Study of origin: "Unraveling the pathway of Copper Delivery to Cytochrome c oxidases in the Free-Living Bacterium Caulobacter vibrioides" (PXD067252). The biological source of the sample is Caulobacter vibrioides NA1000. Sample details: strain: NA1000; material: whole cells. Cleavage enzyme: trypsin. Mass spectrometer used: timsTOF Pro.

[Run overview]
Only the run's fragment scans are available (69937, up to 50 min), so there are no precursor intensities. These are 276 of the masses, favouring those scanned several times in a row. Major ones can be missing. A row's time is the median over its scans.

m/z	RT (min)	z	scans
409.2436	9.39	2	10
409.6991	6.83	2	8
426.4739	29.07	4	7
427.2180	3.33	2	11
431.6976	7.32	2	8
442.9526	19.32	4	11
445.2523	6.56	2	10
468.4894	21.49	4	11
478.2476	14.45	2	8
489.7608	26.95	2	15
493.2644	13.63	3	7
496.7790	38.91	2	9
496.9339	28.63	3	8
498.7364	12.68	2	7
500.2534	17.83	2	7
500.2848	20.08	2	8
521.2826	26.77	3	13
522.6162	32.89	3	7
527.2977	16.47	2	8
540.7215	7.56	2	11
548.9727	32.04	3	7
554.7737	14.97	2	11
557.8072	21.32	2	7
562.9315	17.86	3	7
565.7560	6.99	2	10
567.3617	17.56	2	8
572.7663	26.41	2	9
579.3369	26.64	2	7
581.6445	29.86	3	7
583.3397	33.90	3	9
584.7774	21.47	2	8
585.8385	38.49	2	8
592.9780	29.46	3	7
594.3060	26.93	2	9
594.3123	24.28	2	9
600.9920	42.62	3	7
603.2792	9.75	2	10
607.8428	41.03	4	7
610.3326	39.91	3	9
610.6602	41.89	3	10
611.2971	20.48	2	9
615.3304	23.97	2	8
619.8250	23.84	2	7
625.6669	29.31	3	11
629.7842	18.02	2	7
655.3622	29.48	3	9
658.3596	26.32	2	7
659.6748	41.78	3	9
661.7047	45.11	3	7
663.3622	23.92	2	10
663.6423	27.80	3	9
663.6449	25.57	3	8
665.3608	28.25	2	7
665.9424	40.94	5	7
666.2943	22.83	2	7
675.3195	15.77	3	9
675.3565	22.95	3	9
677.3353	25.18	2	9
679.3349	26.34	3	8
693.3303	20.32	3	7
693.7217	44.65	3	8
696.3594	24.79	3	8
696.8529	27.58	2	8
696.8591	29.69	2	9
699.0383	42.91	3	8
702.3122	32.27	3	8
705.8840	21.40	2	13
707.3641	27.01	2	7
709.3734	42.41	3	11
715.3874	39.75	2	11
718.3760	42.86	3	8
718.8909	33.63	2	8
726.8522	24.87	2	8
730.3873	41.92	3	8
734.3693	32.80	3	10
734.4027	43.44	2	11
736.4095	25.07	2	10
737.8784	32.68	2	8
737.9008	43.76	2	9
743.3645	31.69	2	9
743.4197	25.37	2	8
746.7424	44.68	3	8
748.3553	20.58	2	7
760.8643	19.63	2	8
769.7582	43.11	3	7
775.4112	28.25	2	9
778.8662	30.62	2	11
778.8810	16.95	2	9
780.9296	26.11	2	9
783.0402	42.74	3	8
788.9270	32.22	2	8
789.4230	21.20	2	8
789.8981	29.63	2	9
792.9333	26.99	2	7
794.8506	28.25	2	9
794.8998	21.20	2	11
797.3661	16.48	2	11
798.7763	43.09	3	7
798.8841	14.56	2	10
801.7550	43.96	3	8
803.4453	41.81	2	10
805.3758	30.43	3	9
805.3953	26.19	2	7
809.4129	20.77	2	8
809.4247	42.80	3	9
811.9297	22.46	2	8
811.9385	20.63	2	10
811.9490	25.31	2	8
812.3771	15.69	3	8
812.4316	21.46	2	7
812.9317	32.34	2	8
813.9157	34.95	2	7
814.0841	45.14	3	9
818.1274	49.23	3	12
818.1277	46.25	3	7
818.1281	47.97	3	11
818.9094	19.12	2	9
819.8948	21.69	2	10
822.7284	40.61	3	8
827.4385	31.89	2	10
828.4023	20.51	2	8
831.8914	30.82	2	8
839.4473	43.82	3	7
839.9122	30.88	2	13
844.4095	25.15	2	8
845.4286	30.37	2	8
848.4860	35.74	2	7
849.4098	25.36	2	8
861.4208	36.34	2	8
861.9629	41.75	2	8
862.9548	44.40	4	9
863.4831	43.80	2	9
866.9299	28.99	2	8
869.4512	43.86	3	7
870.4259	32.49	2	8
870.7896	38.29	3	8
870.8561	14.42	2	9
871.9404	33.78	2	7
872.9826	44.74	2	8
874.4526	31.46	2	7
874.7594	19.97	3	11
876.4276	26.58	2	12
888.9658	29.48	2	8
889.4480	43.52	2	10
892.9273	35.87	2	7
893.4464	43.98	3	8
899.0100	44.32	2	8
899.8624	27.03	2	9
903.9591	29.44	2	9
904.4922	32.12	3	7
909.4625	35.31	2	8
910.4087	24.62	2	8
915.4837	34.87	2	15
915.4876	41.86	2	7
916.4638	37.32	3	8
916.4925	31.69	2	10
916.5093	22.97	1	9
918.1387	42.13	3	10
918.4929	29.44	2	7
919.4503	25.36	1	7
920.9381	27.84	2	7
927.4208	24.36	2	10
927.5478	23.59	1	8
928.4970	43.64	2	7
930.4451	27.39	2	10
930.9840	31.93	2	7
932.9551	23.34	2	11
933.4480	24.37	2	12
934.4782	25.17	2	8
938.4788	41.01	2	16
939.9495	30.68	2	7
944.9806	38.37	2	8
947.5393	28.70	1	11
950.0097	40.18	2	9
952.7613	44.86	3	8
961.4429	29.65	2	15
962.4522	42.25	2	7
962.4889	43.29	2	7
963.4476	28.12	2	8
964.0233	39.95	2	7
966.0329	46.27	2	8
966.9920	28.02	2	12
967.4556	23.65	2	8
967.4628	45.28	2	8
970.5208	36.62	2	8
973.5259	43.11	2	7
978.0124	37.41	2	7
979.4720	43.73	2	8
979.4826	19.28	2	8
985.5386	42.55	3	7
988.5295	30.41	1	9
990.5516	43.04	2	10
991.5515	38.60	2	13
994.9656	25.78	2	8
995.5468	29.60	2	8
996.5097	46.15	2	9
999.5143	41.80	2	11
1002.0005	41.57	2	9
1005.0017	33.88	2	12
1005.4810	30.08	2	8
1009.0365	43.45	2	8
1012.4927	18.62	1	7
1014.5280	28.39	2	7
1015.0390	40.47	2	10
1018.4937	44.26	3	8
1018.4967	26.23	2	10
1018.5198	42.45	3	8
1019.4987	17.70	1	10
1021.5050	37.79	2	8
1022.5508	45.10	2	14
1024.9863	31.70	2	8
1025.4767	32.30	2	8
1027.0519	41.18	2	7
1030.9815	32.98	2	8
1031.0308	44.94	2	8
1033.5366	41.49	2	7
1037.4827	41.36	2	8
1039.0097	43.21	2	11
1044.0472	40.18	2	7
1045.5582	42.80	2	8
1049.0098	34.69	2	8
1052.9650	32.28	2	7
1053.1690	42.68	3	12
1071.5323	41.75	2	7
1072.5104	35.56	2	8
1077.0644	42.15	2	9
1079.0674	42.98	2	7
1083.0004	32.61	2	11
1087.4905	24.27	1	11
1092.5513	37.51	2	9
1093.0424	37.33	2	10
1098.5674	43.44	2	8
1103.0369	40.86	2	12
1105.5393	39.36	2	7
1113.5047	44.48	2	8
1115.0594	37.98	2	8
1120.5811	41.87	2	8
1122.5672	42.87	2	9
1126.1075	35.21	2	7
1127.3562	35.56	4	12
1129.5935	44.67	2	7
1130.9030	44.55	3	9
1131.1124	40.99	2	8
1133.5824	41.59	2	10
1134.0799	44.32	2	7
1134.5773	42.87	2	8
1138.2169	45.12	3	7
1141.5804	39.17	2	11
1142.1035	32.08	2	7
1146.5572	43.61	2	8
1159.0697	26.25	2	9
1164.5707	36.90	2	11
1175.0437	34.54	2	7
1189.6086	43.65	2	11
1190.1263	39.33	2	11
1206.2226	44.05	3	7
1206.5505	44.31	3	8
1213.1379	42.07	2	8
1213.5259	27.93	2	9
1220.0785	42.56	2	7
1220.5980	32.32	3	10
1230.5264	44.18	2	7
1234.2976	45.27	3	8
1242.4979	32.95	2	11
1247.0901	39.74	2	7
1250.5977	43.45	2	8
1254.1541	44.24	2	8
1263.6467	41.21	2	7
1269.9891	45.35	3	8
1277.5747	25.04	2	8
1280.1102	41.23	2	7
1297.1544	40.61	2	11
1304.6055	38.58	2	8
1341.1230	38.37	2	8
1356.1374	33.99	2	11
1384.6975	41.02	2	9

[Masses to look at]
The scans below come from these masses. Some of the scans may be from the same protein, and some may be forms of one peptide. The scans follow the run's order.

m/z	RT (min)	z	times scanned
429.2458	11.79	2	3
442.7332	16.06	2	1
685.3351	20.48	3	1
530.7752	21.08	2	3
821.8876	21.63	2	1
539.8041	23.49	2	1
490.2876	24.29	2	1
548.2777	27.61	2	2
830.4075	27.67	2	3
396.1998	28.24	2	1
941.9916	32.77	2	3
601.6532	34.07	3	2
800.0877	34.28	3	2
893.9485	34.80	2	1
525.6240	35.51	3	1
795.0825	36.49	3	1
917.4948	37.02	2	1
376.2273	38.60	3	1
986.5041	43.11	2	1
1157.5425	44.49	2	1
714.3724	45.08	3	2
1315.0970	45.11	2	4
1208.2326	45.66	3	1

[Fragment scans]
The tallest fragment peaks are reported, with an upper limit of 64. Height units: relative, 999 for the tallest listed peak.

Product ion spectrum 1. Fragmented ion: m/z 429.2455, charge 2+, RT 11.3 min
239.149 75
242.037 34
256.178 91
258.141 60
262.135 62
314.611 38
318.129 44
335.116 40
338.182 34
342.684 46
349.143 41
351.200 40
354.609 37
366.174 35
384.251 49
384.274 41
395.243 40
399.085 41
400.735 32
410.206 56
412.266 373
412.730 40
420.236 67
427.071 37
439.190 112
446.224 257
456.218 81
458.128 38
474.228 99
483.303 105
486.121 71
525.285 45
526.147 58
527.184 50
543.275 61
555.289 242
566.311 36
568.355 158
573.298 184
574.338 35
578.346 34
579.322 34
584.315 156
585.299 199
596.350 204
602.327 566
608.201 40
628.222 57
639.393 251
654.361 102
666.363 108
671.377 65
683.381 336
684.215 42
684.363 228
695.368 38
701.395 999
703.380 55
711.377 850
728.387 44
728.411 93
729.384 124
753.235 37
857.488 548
Assignment: GVVRPSDK 0.99
Ion assignments:
- VR internal, 256.178
- y6-17^2, 342.684
- y6^2, 351.200
- a4, 384.274
- b4-17, 395.243
- y7^2, 400.735
- b4, 412.266
- prec-18^2, 420.236
- y4, 446.224
- RPSD internal, 456.218
- a6, 568.355
- b6-18, 578.346
- b6-17, 579.322
- y5-18, 584.315
- y5-17, 585.299
- b6, 596.350
- y5, 602.327
- y6-18, 683.381
- y6-17, 684.363
- y6, 701.395
- b7, 711.377
- prec, 857.488

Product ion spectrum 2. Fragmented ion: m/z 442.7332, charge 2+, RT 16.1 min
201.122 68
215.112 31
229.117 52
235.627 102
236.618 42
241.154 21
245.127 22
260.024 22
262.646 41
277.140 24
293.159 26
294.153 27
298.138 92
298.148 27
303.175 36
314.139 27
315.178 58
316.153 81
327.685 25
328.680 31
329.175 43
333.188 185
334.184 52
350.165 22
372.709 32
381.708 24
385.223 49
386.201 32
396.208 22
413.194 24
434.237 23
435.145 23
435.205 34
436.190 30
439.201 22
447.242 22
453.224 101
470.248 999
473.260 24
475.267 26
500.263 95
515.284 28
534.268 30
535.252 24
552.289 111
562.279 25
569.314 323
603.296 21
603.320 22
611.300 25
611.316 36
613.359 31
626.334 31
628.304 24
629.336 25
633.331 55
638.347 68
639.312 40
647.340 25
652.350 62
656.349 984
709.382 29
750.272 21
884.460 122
Assignment: DLSVHASR 0.99
Ion assignments:
- a2, 201.122
- b2, 229.117
- y4^2, 235.627
- y2-17, 245.127
- b3-18, 298.138
- y3-18, 315.178
- b3, 316.153
- y6^2, 328.680
- y3, 333.188
- y7^2, 385.223
- y4-17, 453.224
- y4, 470.248
- b5-18, 534.268
- y5-17, 552.289
- y5, 569.314
- y6-18, 638.347
- y6-17, 639.312
- y6, 656.349
- prec, 884.460

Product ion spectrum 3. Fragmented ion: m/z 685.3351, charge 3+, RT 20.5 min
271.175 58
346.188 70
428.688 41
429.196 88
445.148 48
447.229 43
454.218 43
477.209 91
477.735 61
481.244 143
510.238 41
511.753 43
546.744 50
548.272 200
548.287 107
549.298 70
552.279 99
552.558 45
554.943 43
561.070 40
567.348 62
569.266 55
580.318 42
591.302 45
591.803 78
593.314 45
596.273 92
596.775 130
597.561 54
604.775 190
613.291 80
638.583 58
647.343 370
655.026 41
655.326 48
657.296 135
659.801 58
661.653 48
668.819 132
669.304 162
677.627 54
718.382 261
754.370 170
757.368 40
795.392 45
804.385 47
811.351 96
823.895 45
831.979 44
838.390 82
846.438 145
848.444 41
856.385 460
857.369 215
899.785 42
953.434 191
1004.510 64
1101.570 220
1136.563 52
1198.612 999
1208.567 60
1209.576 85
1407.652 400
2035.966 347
Assignment: TPGREDEAPPSAQAVTTGGGR 0.99
Ion assignments:
- y4, 346.188
- b8^2, 428.688
- y5, 447.229
- y6, 548.272
- PPSAQA internal, 552.279
- b11^2, 569.266
- y13-17^2, 591.302
- b12-17^2, 596.273
- b12-17^2 13C, 596.775
- b12^2, 604.775
- y7, 647.343
- b13-18^2, 659.801
- b13^2, 668.819
- y8, 718.382
- y16^2, 757.368
- b16-18^2, 795.392
- b16^2, 804.385
- y9, 846.438
- b8, 856.385
- b9, 953.434
- y11, 1004.510
- y12, 1101.570
- y13, 1198.612
- b12, 1208.567
- b12 13C, 1209.576
- b14, 1407.652

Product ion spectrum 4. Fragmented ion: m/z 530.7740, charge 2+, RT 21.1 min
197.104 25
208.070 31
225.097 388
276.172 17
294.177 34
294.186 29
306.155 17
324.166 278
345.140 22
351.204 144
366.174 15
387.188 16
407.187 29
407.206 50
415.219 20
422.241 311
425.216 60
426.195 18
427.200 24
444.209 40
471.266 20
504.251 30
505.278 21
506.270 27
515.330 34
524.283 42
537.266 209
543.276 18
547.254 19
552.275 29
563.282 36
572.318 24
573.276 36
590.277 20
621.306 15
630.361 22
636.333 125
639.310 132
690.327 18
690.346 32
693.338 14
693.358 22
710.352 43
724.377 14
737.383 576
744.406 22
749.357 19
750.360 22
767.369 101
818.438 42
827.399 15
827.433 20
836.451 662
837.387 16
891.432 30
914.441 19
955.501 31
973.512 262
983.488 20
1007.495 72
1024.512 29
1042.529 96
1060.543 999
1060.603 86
Assignment: SHVTVDAGFK 0.99
Ion assignments:
- a2, 197.104
- b2, 225.097
- y2-18, 276.172
- y2, 294.177
- b3-18, 306.155
- b3, 324.166
- y3, 351.204
- TVDA internal, 387.188
- b4-18, 407.206
- VTVD internal, 415.219
- y4, 422.241
- b4, 425.216
- b5-18, 506.270
- b5, 524.283
- y5, 537.266
- b6-18, 621.306
- y6, 636.333
- b6, 639.310
- b7, 710.352
- y7, 737.383
- b8-18, 749.357
- b8, 767.369
- y8-18, 818.438
- y8, 836.451
- b9, 914.441
- y9-18, 955.501
- y9, 973.512
- prec, 1060.543

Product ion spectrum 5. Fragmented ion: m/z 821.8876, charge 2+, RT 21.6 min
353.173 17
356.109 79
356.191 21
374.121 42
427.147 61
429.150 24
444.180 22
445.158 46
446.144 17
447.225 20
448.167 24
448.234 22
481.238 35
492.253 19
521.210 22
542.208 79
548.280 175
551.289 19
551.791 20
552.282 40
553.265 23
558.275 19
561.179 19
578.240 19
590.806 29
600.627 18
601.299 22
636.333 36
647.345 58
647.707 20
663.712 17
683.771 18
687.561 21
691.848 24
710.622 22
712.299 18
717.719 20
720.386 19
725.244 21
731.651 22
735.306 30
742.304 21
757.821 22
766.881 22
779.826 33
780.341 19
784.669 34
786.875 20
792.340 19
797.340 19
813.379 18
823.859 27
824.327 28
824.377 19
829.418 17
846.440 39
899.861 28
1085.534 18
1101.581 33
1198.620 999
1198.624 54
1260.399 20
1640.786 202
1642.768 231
Compared with scan 3, the neutral mass is about 411.22 Da lighter. Recurring here: that scan's y5, y6, y7, y9, y12 and y13. Moved by the same mass: scan 3's b8 to 445.158 (b4 here), b9 to 542.208 (b5 here), b12 to 797.340 (b8 here).
Assignment: EDEAPPSAQAVTTGGGR 0.90
Ion assignments:
- b3-18, 356.109
- b3, 374.121
- b4-18, 427.147
- b4, 445.158
- y5, 447.225
- PPSAQ internal, 481.238
- b5, 542.208
- y6, 548.280
- y12^2, 551.289
- y12^2 13C, 551.791
- PPSAQA internal, 552.282
- y13-18^2, 590.806
- y7, 647.345
- b8, 797.340
- prec-17^2, 813.379
- y9-17, 829.418
- y9, 846.440
- y12, 1101.581
- y13, 1198.620
- prec, 1642.768

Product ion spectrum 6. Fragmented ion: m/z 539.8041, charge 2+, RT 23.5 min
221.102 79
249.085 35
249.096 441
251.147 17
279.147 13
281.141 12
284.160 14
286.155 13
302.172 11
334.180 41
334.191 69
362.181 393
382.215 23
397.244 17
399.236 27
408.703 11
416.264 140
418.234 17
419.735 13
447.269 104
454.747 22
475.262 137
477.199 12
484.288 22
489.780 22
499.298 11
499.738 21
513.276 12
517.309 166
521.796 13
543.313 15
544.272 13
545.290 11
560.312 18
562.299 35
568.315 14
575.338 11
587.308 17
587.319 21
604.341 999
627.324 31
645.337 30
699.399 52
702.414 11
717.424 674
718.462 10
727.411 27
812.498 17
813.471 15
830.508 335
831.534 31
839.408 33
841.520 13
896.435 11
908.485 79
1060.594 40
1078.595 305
Assignment: (-18.01)-EHLISTLQR 0.90
Ion assignments:
- a2, 221.102
- b2, 249.096
- HL internal, 251.147
- IST-18 internal, 284.160
- y2-17, 286.155
- IST internal, 302.172
- a3, 334.191
- b3, 362.181
- y3-17, 399.236
- y3, 416.264
- a4, 447.269
- b4, 475.262
- y8^2, 484.288
- y4-18, 499.298
- y4, 517.309
- b5, 562.299
- y5-17, 587.319
- y5, 604.341
- b6-18, 645.337
- y6, 717.424
- y7-18, 812.498
- y7-17, 813.471
- y7, 830.508
- prec, 1078.595

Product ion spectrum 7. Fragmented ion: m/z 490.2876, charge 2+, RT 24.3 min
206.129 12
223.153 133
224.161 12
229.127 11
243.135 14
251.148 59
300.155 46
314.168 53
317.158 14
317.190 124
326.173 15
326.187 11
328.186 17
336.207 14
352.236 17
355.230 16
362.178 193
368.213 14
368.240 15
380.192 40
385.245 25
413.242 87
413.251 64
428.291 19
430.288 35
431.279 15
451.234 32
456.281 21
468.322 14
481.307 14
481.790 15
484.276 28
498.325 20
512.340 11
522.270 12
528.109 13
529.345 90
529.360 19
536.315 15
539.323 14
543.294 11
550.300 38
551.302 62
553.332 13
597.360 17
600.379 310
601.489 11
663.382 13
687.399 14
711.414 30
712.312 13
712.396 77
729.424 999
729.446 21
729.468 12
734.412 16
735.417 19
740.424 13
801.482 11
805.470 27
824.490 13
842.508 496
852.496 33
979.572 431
Assignment: HLEAVLAAR 0.99
Ion assignments:
- a2, 223.153
- y2-17, 229.127
- LE internal, 243.135
- b2, 251.148
- EAV internal, 300.155
- LEA internal, 314.168
- y3, 317.190
- b3-18, 362.178
- b3, 380.192
- y8-17^2, 413.242
- y4-17, 413.251
- b4, 451.234
- y5, 529.345
- b5, 550.300
- y6, 600.379
- b6, 663.382
- y7-18, 711.414
- y7-17, 712.396
- y7, 729.424
- b7, 734.412
- b8, 805.470
- y8-18, 824.490
- y8, 842.508
- prec, 979.572

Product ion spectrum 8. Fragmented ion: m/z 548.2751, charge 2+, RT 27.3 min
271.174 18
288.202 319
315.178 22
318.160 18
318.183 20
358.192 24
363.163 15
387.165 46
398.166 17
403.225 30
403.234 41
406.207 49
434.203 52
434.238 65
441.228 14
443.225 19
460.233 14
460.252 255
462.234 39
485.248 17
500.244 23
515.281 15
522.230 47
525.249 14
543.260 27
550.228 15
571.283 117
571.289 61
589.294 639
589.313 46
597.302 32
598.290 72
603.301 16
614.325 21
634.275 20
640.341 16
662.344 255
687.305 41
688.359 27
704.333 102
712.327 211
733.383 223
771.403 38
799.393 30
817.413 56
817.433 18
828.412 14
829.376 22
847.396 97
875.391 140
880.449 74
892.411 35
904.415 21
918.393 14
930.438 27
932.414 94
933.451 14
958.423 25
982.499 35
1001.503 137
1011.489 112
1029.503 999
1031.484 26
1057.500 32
Assignment: SGAFAIDTASR 0.90
Ion assignments:
- y3-18, 315.178
- y7-18^2, 358.192
- b4, 363.163
- a5, 406.207
- b5, 434.203
- y4, 434.238
- y6, 662.344
- y7, 733.383
- y8, 880.449

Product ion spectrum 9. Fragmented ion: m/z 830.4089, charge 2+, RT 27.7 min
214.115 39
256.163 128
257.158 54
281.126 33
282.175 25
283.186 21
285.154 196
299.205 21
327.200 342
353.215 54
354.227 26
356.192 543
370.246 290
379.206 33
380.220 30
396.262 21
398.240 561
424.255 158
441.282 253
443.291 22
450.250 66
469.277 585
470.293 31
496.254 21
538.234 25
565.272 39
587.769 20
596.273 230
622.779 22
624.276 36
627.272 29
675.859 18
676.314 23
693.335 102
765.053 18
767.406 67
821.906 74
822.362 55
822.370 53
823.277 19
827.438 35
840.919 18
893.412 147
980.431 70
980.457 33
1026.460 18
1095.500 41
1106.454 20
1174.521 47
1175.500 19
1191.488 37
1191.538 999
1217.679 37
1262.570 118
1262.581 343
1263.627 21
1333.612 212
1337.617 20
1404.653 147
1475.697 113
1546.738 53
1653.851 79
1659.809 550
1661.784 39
Assignment: IAAAAAPNSAEQDAFGR 0.99
Ion assignments:
- b3, 256.163
- AAAA internal, 285.154
- b4, 327.200
- a5, 370.246
- y3, 379.206
- b5, 398.240
- a6, 441.282
- y4, 450.250
- b6, 469.277
- y5, 565.272
- y11-17^2, 587.769
- y11^2, 596.273
- y12-18^2, 622.779
- PNSAEQ internal, 627.272
- y6-17, 676.314
- y6, 693.335
- b9, 767.406
- prec-17^2, 821.906
- y7, 822.370
- y8, 893.412
- y9, 980.431
- y11-17, 1174.521
- y11, 1191.538
- y12, 1262.581
- y13, 1333.612
- y14, 1404.653
- y15, 1475.697
- y16, 1546.738
- prec, 1659.809

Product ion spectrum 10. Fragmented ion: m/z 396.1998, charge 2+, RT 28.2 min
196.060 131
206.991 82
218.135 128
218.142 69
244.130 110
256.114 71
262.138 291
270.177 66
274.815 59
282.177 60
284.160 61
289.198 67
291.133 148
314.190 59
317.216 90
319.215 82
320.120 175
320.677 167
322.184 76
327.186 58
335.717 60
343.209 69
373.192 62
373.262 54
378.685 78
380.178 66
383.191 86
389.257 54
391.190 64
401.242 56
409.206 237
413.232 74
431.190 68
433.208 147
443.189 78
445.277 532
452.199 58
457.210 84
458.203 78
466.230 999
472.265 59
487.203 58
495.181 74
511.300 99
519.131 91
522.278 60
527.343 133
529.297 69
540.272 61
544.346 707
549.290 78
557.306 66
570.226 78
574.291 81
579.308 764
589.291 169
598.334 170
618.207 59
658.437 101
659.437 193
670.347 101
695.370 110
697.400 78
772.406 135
Assignment: DPLGFDK 0.95
Ion assignments:
- y2-18, 244.130
- y2, 262.138
- GFD internal, 320.120
- b4, 383.191
- y3-18, 391.190
- y3, 409.206
- LGFD internal, 433.208
- y4, 466.230
- y5, 579.308

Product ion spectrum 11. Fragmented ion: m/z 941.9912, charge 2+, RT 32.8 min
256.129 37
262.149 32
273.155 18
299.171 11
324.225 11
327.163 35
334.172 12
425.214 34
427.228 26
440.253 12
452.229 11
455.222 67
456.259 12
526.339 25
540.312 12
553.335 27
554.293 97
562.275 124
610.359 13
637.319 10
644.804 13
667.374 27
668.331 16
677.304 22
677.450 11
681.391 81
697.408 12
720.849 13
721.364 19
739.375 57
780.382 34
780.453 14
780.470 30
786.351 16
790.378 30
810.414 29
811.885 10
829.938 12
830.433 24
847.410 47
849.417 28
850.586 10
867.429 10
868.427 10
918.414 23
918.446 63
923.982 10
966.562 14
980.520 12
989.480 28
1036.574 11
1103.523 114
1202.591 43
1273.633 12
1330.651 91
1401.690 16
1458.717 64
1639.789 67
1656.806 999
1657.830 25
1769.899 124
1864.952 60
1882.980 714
Assignment: ILPTGAGAVNAAGLDHYSR 0.99
Ion assignments:
- PTG internal, 256.129
- y2, 262.149
- AGAV internal, 299.171
- b3, 324.225
- y3, 425.214
- PTGAGA internal, 455.222
- b6, 553.335
- y4, 562.275
- b7, 610.359
- y12^2, 637.319
- y5, 677.304
- b8, 681.391
- y15-18^2, 720.849
- b16-17^2, 721.364
- y16^2, 780.382
- b9, 780.453
- y6, 790.378
- y7, 847.410
- y8, 918.446
- y9, 989.480
- b12, 1036.574
- y10, 1103.523
- y11, 1202.591
- y12, 1273.633
- y13, 1330.651
- y14, 1401.690
- y15, 1458.717
- y17-17, 1639.789
- y17, 1656.806
- y18, 1769.899
- prec, 1882.980

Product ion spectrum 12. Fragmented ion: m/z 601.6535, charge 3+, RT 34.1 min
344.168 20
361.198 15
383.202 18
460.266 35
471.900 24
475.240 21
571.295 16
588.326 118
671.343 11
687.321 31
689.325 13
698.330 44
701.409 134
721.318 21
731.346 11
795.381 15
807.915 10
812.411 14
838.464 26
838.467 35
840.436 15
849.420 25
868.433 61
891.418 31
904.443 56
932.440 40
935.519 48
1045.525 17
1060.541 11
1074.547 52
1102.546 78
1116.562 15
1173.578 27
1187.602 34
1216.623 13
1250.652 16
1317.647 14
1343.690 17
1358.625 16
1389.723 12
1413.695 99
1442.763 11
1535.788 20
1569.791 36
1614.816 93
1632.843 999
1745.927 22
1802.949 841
Assignment: GLPERPMSPHLQVWR 0.99
Ion assignments:
- y2-17, 344.168
- y2, 361.198
- PER internal, 383.202
- y3, 460.266
- y4-17, 571.295
- y4, 588.326
- PERPMS internal, 698.330
- y5, 701.409
- y13-18^2, 807.915
- y6, 838.467
- a8, 840.436
- b8, 868.433
- y7, 935.519
- a10, 1074.547
- b10, 1102.546
- y10, 1250.652
- b12, 1343.690
- y11-17, 1389.723
- b13, 1442.763
- y12, 1535.788
- y13, 1632.843
- y14, 1745.927
- prec, 1802.949
Probably mixed in: KDQADYIGVPEAGPFKPDHYR, charge 4, m/z 601.55; its peaks: y3 475.240, y5 687.321, b6 721.318, b8 891.418, y9 1116.562, y10 1187.602, y12 1413.695

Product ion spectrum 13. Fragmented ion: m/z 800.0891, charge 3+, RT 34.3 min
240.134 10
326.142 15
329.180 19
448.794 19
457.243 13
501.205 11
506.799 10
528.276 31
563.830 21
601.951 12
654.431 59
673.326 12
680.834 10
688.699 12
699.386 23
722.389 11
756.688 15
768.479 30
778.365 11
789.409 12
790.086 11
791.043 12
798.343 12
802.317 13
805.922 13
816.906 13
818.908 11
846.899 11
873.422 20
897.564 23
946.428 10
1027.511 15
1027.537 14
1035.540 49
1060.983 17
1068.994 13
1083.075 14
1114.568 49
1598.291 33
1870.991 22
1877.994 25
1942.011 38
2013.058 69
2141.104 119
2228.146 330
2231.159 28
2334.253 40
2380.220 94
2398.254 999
Assignment: GISAGAALM(+15.99)VDRDNDKNPVVALR 0.90
Ion assignments:
- b3-18, 240.134
- b4, 329.180
- y8^2, 448.794
- b6, 457.243
- DRDN internal, 501.205
- b7, 528.276
- y6, 654.431
- y7, 768.479
- y14^2, 805.922
- y19^2, 1035.540
- y21^2, 1114.568
- y16, 1870.991
- y17, 1942.011
- y18, 2013.058
- y20, 2141.104
- y21, 2228.146
- prec, 2398.254

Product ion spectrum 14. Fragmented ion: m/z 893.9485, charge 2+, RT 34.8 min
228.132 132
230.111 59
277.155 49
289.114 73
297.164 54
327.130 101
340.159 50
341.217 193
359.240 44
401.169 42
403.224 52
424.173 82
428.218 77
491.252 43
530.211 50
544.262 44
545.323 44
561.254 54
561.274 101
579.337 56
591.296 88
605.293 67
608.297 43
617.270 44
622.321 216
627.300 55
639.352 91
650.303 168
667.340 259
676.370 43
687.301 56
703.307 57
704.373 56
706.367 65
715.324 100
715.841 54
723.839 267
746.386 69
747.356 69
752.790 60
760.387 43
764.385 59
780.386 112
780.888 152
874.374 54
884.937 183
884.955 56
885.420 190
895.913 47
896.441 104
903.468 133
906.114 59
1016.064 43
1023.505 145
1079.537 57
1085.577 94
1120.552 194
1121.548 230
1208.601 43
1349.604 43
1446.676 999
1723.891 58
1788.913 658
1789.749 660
Assignment: none found

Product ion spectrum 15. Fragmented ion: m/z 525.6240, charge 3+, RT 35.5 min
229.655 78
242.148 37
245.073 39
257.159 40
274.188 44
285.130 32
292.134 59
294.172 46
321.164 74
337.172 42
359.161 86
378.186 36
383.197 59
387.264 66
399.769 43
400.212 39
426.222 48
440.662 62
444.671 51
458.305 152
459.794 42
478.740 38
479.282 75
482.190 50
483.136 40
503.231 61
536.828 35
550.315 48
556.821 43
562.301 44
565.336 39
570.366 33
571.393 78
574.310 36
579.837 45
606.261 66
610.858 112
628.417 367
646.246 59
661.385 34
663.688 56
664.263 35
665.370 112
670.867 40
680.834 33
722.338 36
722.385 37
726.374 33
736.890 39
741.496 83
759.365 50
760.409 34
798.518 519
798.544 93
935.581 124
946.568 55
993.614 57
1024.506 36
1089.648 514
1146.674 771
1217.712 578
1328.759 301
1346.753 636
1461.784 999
Assignment: LDEAGPGHGLGLAIVR 0.99
Ion assignments:
- y4^2, 229.655
- GLA internal, 242.148
- y2-17, 257.159
- y2, 274.188
- y8^2, 399.769
- y4, 458.305
- y12-17^2, 565.336
- y5, 571.393
- y6, 628.417
- y14-17^2, 665.370
- y15-18^2, 722.385
- y7, 741.496
- y8, 798.518
- y9, 935.581
- y11, 1089.648
- y12, 1146.674
- y13, 1217.712
- y14-18, 1328.759
- y14, 1346.753
- y15, 1461.784

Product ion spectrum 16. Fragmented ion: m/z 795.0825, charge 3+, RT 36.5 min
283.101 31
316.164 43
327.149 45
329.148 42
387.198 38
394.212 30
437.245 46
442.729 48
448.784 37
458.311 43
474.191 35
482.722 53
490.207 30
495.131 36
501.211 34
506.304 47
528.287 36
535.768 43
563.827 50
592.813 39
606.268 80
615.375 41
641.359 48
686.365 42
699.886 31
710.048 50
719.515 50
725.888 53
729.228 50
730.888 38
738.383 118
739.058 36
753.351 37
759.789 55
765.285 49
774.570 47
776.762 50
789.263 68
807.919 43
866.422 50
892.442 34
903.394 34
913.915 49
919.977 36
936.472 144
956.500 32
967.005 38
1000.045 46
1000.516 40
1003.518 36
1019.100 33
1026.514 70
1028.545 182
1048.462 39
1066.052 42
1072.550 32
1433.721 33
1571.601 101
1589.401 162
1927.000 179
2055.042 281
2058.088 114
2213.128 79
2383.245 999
Assignment: GISAGAALMVDRDN(+0.98)DKNPVVALR 0.35
Ion assignments:
- y8^2, 448.784
- y4, 458.311
- y9^2, 506.304
- b7, 528.287
- b8, 641.359
- y21^3, 738.383
- y16-17^2, 919.977
- y17, 1927.000
- y19, 2055.042
- y21, 2213.128
- prec, 2383.245

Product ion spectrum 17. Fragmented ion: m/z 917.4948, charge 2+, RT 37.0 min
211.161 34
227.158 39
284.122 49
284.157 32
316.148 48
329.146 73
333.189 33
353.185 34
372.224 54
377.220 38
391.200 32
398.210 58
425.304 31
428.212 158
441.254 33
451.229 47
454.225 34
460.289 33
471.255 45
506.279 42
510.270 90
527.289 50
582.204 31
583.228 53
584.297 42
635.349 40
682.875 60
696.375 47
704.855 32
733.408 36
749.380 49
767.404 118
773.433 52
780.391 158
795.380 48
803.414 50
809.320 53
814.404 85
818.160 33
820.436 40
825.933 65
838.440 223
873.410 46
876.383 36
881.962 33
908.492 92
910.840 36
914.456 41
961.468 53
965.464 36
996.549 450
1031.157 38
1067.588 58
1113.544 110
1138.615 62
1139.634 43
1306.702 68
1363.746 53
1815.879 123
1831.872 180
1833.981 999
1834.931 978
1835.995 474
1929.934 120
Assignment: ALGQTGPAAAPPNLDALTR 0.90
Ion assignments:
- b4-17, 353.185
- y3-17, 372.224
- b5-17, 454.225
- y4, 460.289
- b5, 471.255
- b6-18, 510.270
- b8, 696.375
- b9-18, 749.380
- b9, 767.404
- b10-18, 820.436
- b10, 838.440
- y18^2, 881.962
- prec-18^2, 908.492
- y9, 996.549
- y10, 1067.588
- y11, 1138.615
- y13, 1306.702
- y14, 1363.746
- prec, 1833.981
Probably mixed in: NDVVVTDQELTDAIM(+15.99)R, charge 2, m/z 917.95; its peaks: b3 329.146, b4 428.212, y4 506.279, b10 1113.544

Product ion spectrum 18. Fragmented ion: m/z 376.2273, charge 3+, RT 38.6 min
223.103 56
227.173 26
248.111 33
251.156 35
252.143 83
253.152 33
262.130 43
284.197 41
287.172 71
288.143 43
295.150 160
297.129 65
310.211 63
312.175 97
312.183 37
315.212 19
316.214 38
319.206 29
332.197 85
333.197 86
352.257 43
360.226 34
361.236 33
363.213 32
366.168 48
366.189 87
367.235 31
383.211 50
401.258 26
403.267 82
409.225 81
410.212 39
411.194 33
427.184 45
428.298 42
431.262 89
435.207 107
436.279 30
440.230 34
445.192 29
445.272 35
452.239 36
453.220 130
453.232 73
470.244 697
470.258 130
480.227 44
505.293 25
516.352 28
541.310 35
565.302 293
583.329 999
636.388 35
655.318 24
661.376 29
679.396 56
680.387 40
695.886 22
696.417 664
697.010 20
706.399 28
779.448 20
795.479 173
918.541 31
Assignment: FALVLLSAHR 0.99
Ion assignments:
- LL internal, 227.173
- ALV internal, 284.197
- y2-17, 295.150
- y2, 312.175
- b3, 332.197
- y3-17, 366.189
- y3, 383.211
- a4, 403.267
- b4, 431.262
- y4-18, 452.239
- y4-17, 453.220
- y4, 470.244
- y5, 583.329
- y6-17, 679.396
- y6, 696.417
- y7, 795.479

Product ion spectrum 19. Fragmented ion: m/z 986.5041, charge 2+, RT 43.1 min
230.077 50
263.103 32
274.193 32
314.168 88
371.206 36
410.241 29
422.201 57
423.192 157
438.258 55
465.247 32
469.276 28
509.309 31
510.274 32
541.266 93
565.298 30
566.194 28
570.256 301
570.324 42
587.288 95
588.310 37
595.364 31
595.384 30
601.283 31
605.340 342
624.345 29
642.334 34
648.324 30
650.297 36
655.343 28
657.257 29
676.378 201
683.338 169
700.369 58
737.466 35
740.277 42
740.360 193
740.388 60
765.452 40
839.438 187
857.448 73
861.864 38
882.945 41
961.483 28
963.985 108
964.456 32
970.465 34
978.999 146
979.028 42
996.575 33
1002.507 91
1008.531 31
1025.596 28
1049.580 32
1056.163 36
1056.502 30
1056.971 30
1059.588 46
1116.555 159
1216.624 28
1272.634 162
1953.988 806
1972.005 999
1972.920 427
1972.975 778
Assignment: QPVDFLGVNYYAPAYVR 0.90
Ion assignments:
- b4-18, 422.201
- b4-17, 423.192
- b5-17, 570.256
- b5, 587.288
- y5-17, 588.310
- y5, 605.340
- y6, 676.378
- b6-17, 683.338
- b6, 700.369
- b7-17, 740.360
- y7, 839.438
- y8, 1002.507
- y9, 1116.555
- y11, 1272.634
- prec, 1972.005

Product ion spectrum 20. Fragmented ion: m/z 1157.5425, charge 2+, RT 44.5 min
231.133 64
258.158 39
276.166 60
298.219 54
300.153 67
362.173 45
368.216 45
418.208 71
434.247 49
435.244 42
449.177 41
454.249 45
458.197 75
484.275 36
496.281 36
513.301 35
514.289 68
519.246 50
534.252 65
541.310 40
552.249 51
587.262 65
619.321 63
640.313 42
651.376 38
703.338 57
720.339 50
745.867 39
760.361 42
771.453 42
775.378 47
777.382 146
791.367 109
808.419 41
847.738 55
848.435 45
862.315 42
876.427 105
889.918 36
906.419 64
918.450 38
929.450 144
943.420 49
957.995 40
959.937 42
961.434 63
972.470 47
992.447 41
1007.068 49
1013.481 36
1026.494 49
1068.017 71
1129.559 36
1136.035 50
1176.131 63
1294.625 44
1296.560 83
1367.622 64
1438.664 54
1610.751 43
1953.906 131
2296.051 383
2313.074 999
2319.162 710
Assignment: DFVWGVATAAFQTEGSQTADGR 0.90
Ion assignments:
- b3, 362.173
- y4, 418.208
- y5, 519.246
- b5-18, 587.262
- b7, 775.378
- y8, 791.367
- a8, 848.435
- b8, 876.427
- b9-18, 929.450
- y20^2, 1026.494
- y13, 1367.622
- y14, 1438.664
- y16, 1610.751

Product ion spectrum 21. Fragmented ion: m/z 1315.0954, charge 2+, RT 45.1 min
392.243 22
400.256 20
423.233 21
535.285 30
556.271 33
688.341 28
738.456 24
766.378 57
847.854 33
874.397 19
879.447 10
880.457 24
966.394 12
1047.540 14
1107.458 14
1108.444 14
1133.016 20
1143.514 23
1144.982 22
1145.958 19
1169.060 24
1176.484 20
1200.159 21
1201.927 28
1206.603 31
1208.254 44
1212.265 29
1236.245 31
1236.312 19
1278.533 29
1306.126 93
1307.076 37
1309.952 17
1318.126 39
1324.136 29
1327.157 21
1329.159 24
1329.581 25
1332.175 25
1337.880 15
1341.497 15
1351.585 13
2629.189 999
Assignment: MLVTENGC(+57.02)SDPFSSGPAILDDTFR 0.90
Ion assignments:
- y3, 423.233
- b5-18, 556.271
- b6, 688.341
- y6, 766.378
- y7, 879.447
- y9, 1047.540
- b10, 1107.458
- y21^2, 1143.514
- prec-18^2, 1306.126
- b12, 1351.585

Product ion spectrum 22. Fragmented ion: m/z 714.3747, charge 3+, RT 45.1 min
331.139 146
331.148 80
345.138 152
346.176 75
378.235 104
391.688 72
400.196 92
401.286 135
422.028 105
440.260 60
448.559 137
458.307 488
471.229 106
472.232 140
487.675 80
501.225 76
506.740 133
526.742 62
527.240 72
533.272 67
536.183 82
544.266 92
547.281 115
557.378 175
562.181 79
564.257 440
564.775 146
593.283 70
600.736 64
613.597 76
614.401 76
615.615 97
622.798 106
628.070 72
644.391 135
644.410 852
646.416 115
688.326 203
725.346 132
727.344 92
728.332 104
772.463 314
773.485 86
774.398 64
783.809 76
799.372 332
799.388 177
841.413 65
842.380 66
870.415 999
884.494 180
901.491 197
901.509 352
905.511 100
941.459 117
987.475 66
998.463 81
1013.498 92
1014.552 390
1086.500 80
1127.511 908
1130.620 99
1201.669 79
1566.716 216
Assignment: MRPDVEAAAADIEQSVGLLR 0.99
Ion assignments:
- EQS internal, 345.138
- b7^2, 400.196
- y3, 401.286
- y4, 458.307
- b9^2, 471.229
- b10^2, 506.740
- y5, 557.378
- b11^2, 564.257
- y6, 644.410
- b6, 728.332
- y7, 772.463
- b7, 799.372
- b8, 870.415
- y8-17, 884.494
- y8, 901.509
- b9, 941.459
- b11, 1127.511
- b15-18, 1566.716

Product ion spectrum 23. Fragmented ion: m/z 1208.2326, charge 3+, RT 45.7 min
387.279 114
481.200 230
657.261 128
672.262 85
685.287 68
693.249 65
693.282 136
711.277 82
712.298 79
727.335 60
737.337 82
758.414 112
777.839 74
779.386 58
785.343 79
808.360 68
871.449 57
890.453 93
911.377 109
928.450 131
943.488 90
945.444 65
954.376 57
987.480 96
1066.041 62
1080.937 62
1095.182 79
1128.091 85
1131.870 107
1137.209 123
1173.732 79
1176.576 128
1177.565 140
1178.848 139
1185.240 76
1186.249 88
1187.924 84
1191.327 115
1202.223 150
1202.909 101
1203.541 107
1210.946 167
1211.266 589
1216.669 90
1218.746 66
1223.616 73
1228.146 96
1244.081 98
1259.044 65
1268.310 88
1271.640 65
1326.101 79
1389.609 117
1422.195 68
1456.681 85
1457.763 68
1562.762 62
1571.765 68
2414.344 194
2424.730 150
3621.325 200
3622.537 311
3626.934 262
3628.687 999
Assignment: VDEHTEAEEEAETLALLADPSHMQMSELELVR 0.60
Ion assignments:
- y3, 387.279
- b4, 481.200
- b6-18, 693.282
- b8, 911.377
- y16^2, 928.450
- prec-18^3, 1202.223
- b25^2, 1389.609
- y26^2, 1456.681
- y28-18^2, 1562.762
- y28^2, 1571.765

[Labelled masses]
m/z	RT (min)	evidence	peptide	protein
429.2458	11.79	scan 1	GVVRPSDK	PTS system, N-acetylglucosamine-specific IIBC component (A0A0H3C5G3)
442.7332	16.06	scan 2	DLSVHASR	PTS system, N-acetylglucosamine-specific IIBC component (A0A0H3C5G3)
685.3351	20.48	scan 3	TPGREDEAPPSAQAVTTGGGR	PTS system, N-acetylglucosamine-specific IIBC component (A0A0H3C5G3)
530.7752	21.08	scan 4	SHVTVDAGFK	Alanine racemase (A0A0H3CCM6)
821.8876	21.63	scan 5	EDEAPPSAQAVTTGGGR	PTS system, N-acetylglucosamine-specific IIBC component (A0A0H3C5G3)
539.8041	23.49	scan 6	(-18.01)-EHLISTLQR	rpoZ
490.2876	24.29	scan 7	HLEAVLAAR	Beta-glucosidase (A0A0H3C9V1)
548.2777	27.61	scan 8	SGAFAIDTASR	Aspartate protease (A0A0H3C3W8)
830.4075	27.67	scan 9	IAAAAAPNSAEQDAFGR	Beta-glucosidase (A0A0H3C9V1)
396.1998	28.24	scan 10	DPLGFDK	Alanine racemase (A0A0H3CCM6)
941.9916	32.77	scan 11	ILPTGAGAVNAAGLDHYSR	Beta-glucosidase (A0A0H3C9V1)
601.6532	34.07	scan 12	GLPERPMSPHLQVWR	sdhC
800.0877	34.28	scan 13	GISAGAALM(+15.99)VDRDNDKNPVVALR	rpoZ
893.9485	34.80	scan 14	unknown	-
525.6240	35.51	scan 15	LDEAGPGHGLGLAIVR	histidine kinase (A0A0H3C7R0)
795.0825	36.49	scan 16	GISAGAALMVDRDN(+0.98)DKNPVVALR (only a guess)	rpoZ, if the peptide is right
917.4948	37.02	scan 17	ALGQTGPAAAPPNLDALTR	Conserved hypothetical membrane protein (A0A0H3CB05)
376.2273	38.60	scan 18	FALVLLSAHR	rpoZ
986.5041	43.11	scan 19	QPVDFLGVNYYAPAYVR	Beta-glucosidase (A0A0H3C9V1)
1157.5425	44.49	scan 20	DFVWGVATAAFQTEGSQTADGR	Beta-glucosidase (A0A0H3C9V1)
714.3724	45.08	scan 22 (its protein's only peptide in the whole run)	MRPDVEAAAADIEQSVGLLR	prfB (rests on one peptide)
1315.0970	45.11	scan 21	MLVTENGC(+57.02)SDPFSSGPAILDDTFR	Beta-glucosidase (A0A0H3C9V1)
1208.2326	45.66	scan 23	VDEHTEAEEEAETLALLADPSHMQMSELELVR (uncertain)	rpoZ, if the peptide is right

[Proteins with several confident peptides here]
- Scans 1, 2, 3 and 5: 4 peptides of PTS system, N-acetylglucosamine-specific IIBC component (CCNA_00458, A0A0H3C5G3). These scans cover residues 399-419, 465-472 and 526-533 of its 584 residues.
- Scans 4 and 10: 2 peptides of Alanine racemase (CCNA_03204, A0A0H3CCM6). These scans cover residues 280-289 and 335-341 of its 402 residues.
- Scans 6, 13 and 18: 3 peptides of DNA-directed RNA polymerase subunit omega (rpoZ, B8H618). These scans cover residues 17-26, 29-51 and 65-73 of its 119 residues. Scans 16 and 23 may belong here too.
- Scans 7, 9, 11, 19, 20 and 21: 6 peptides of Beta-glucosidase (CCNA_02220, A0A0H3C9V1). These scans cover residues 44-65, 120-138, 318-334, 343-359, 382-405 and 412-420 of its 482 residues.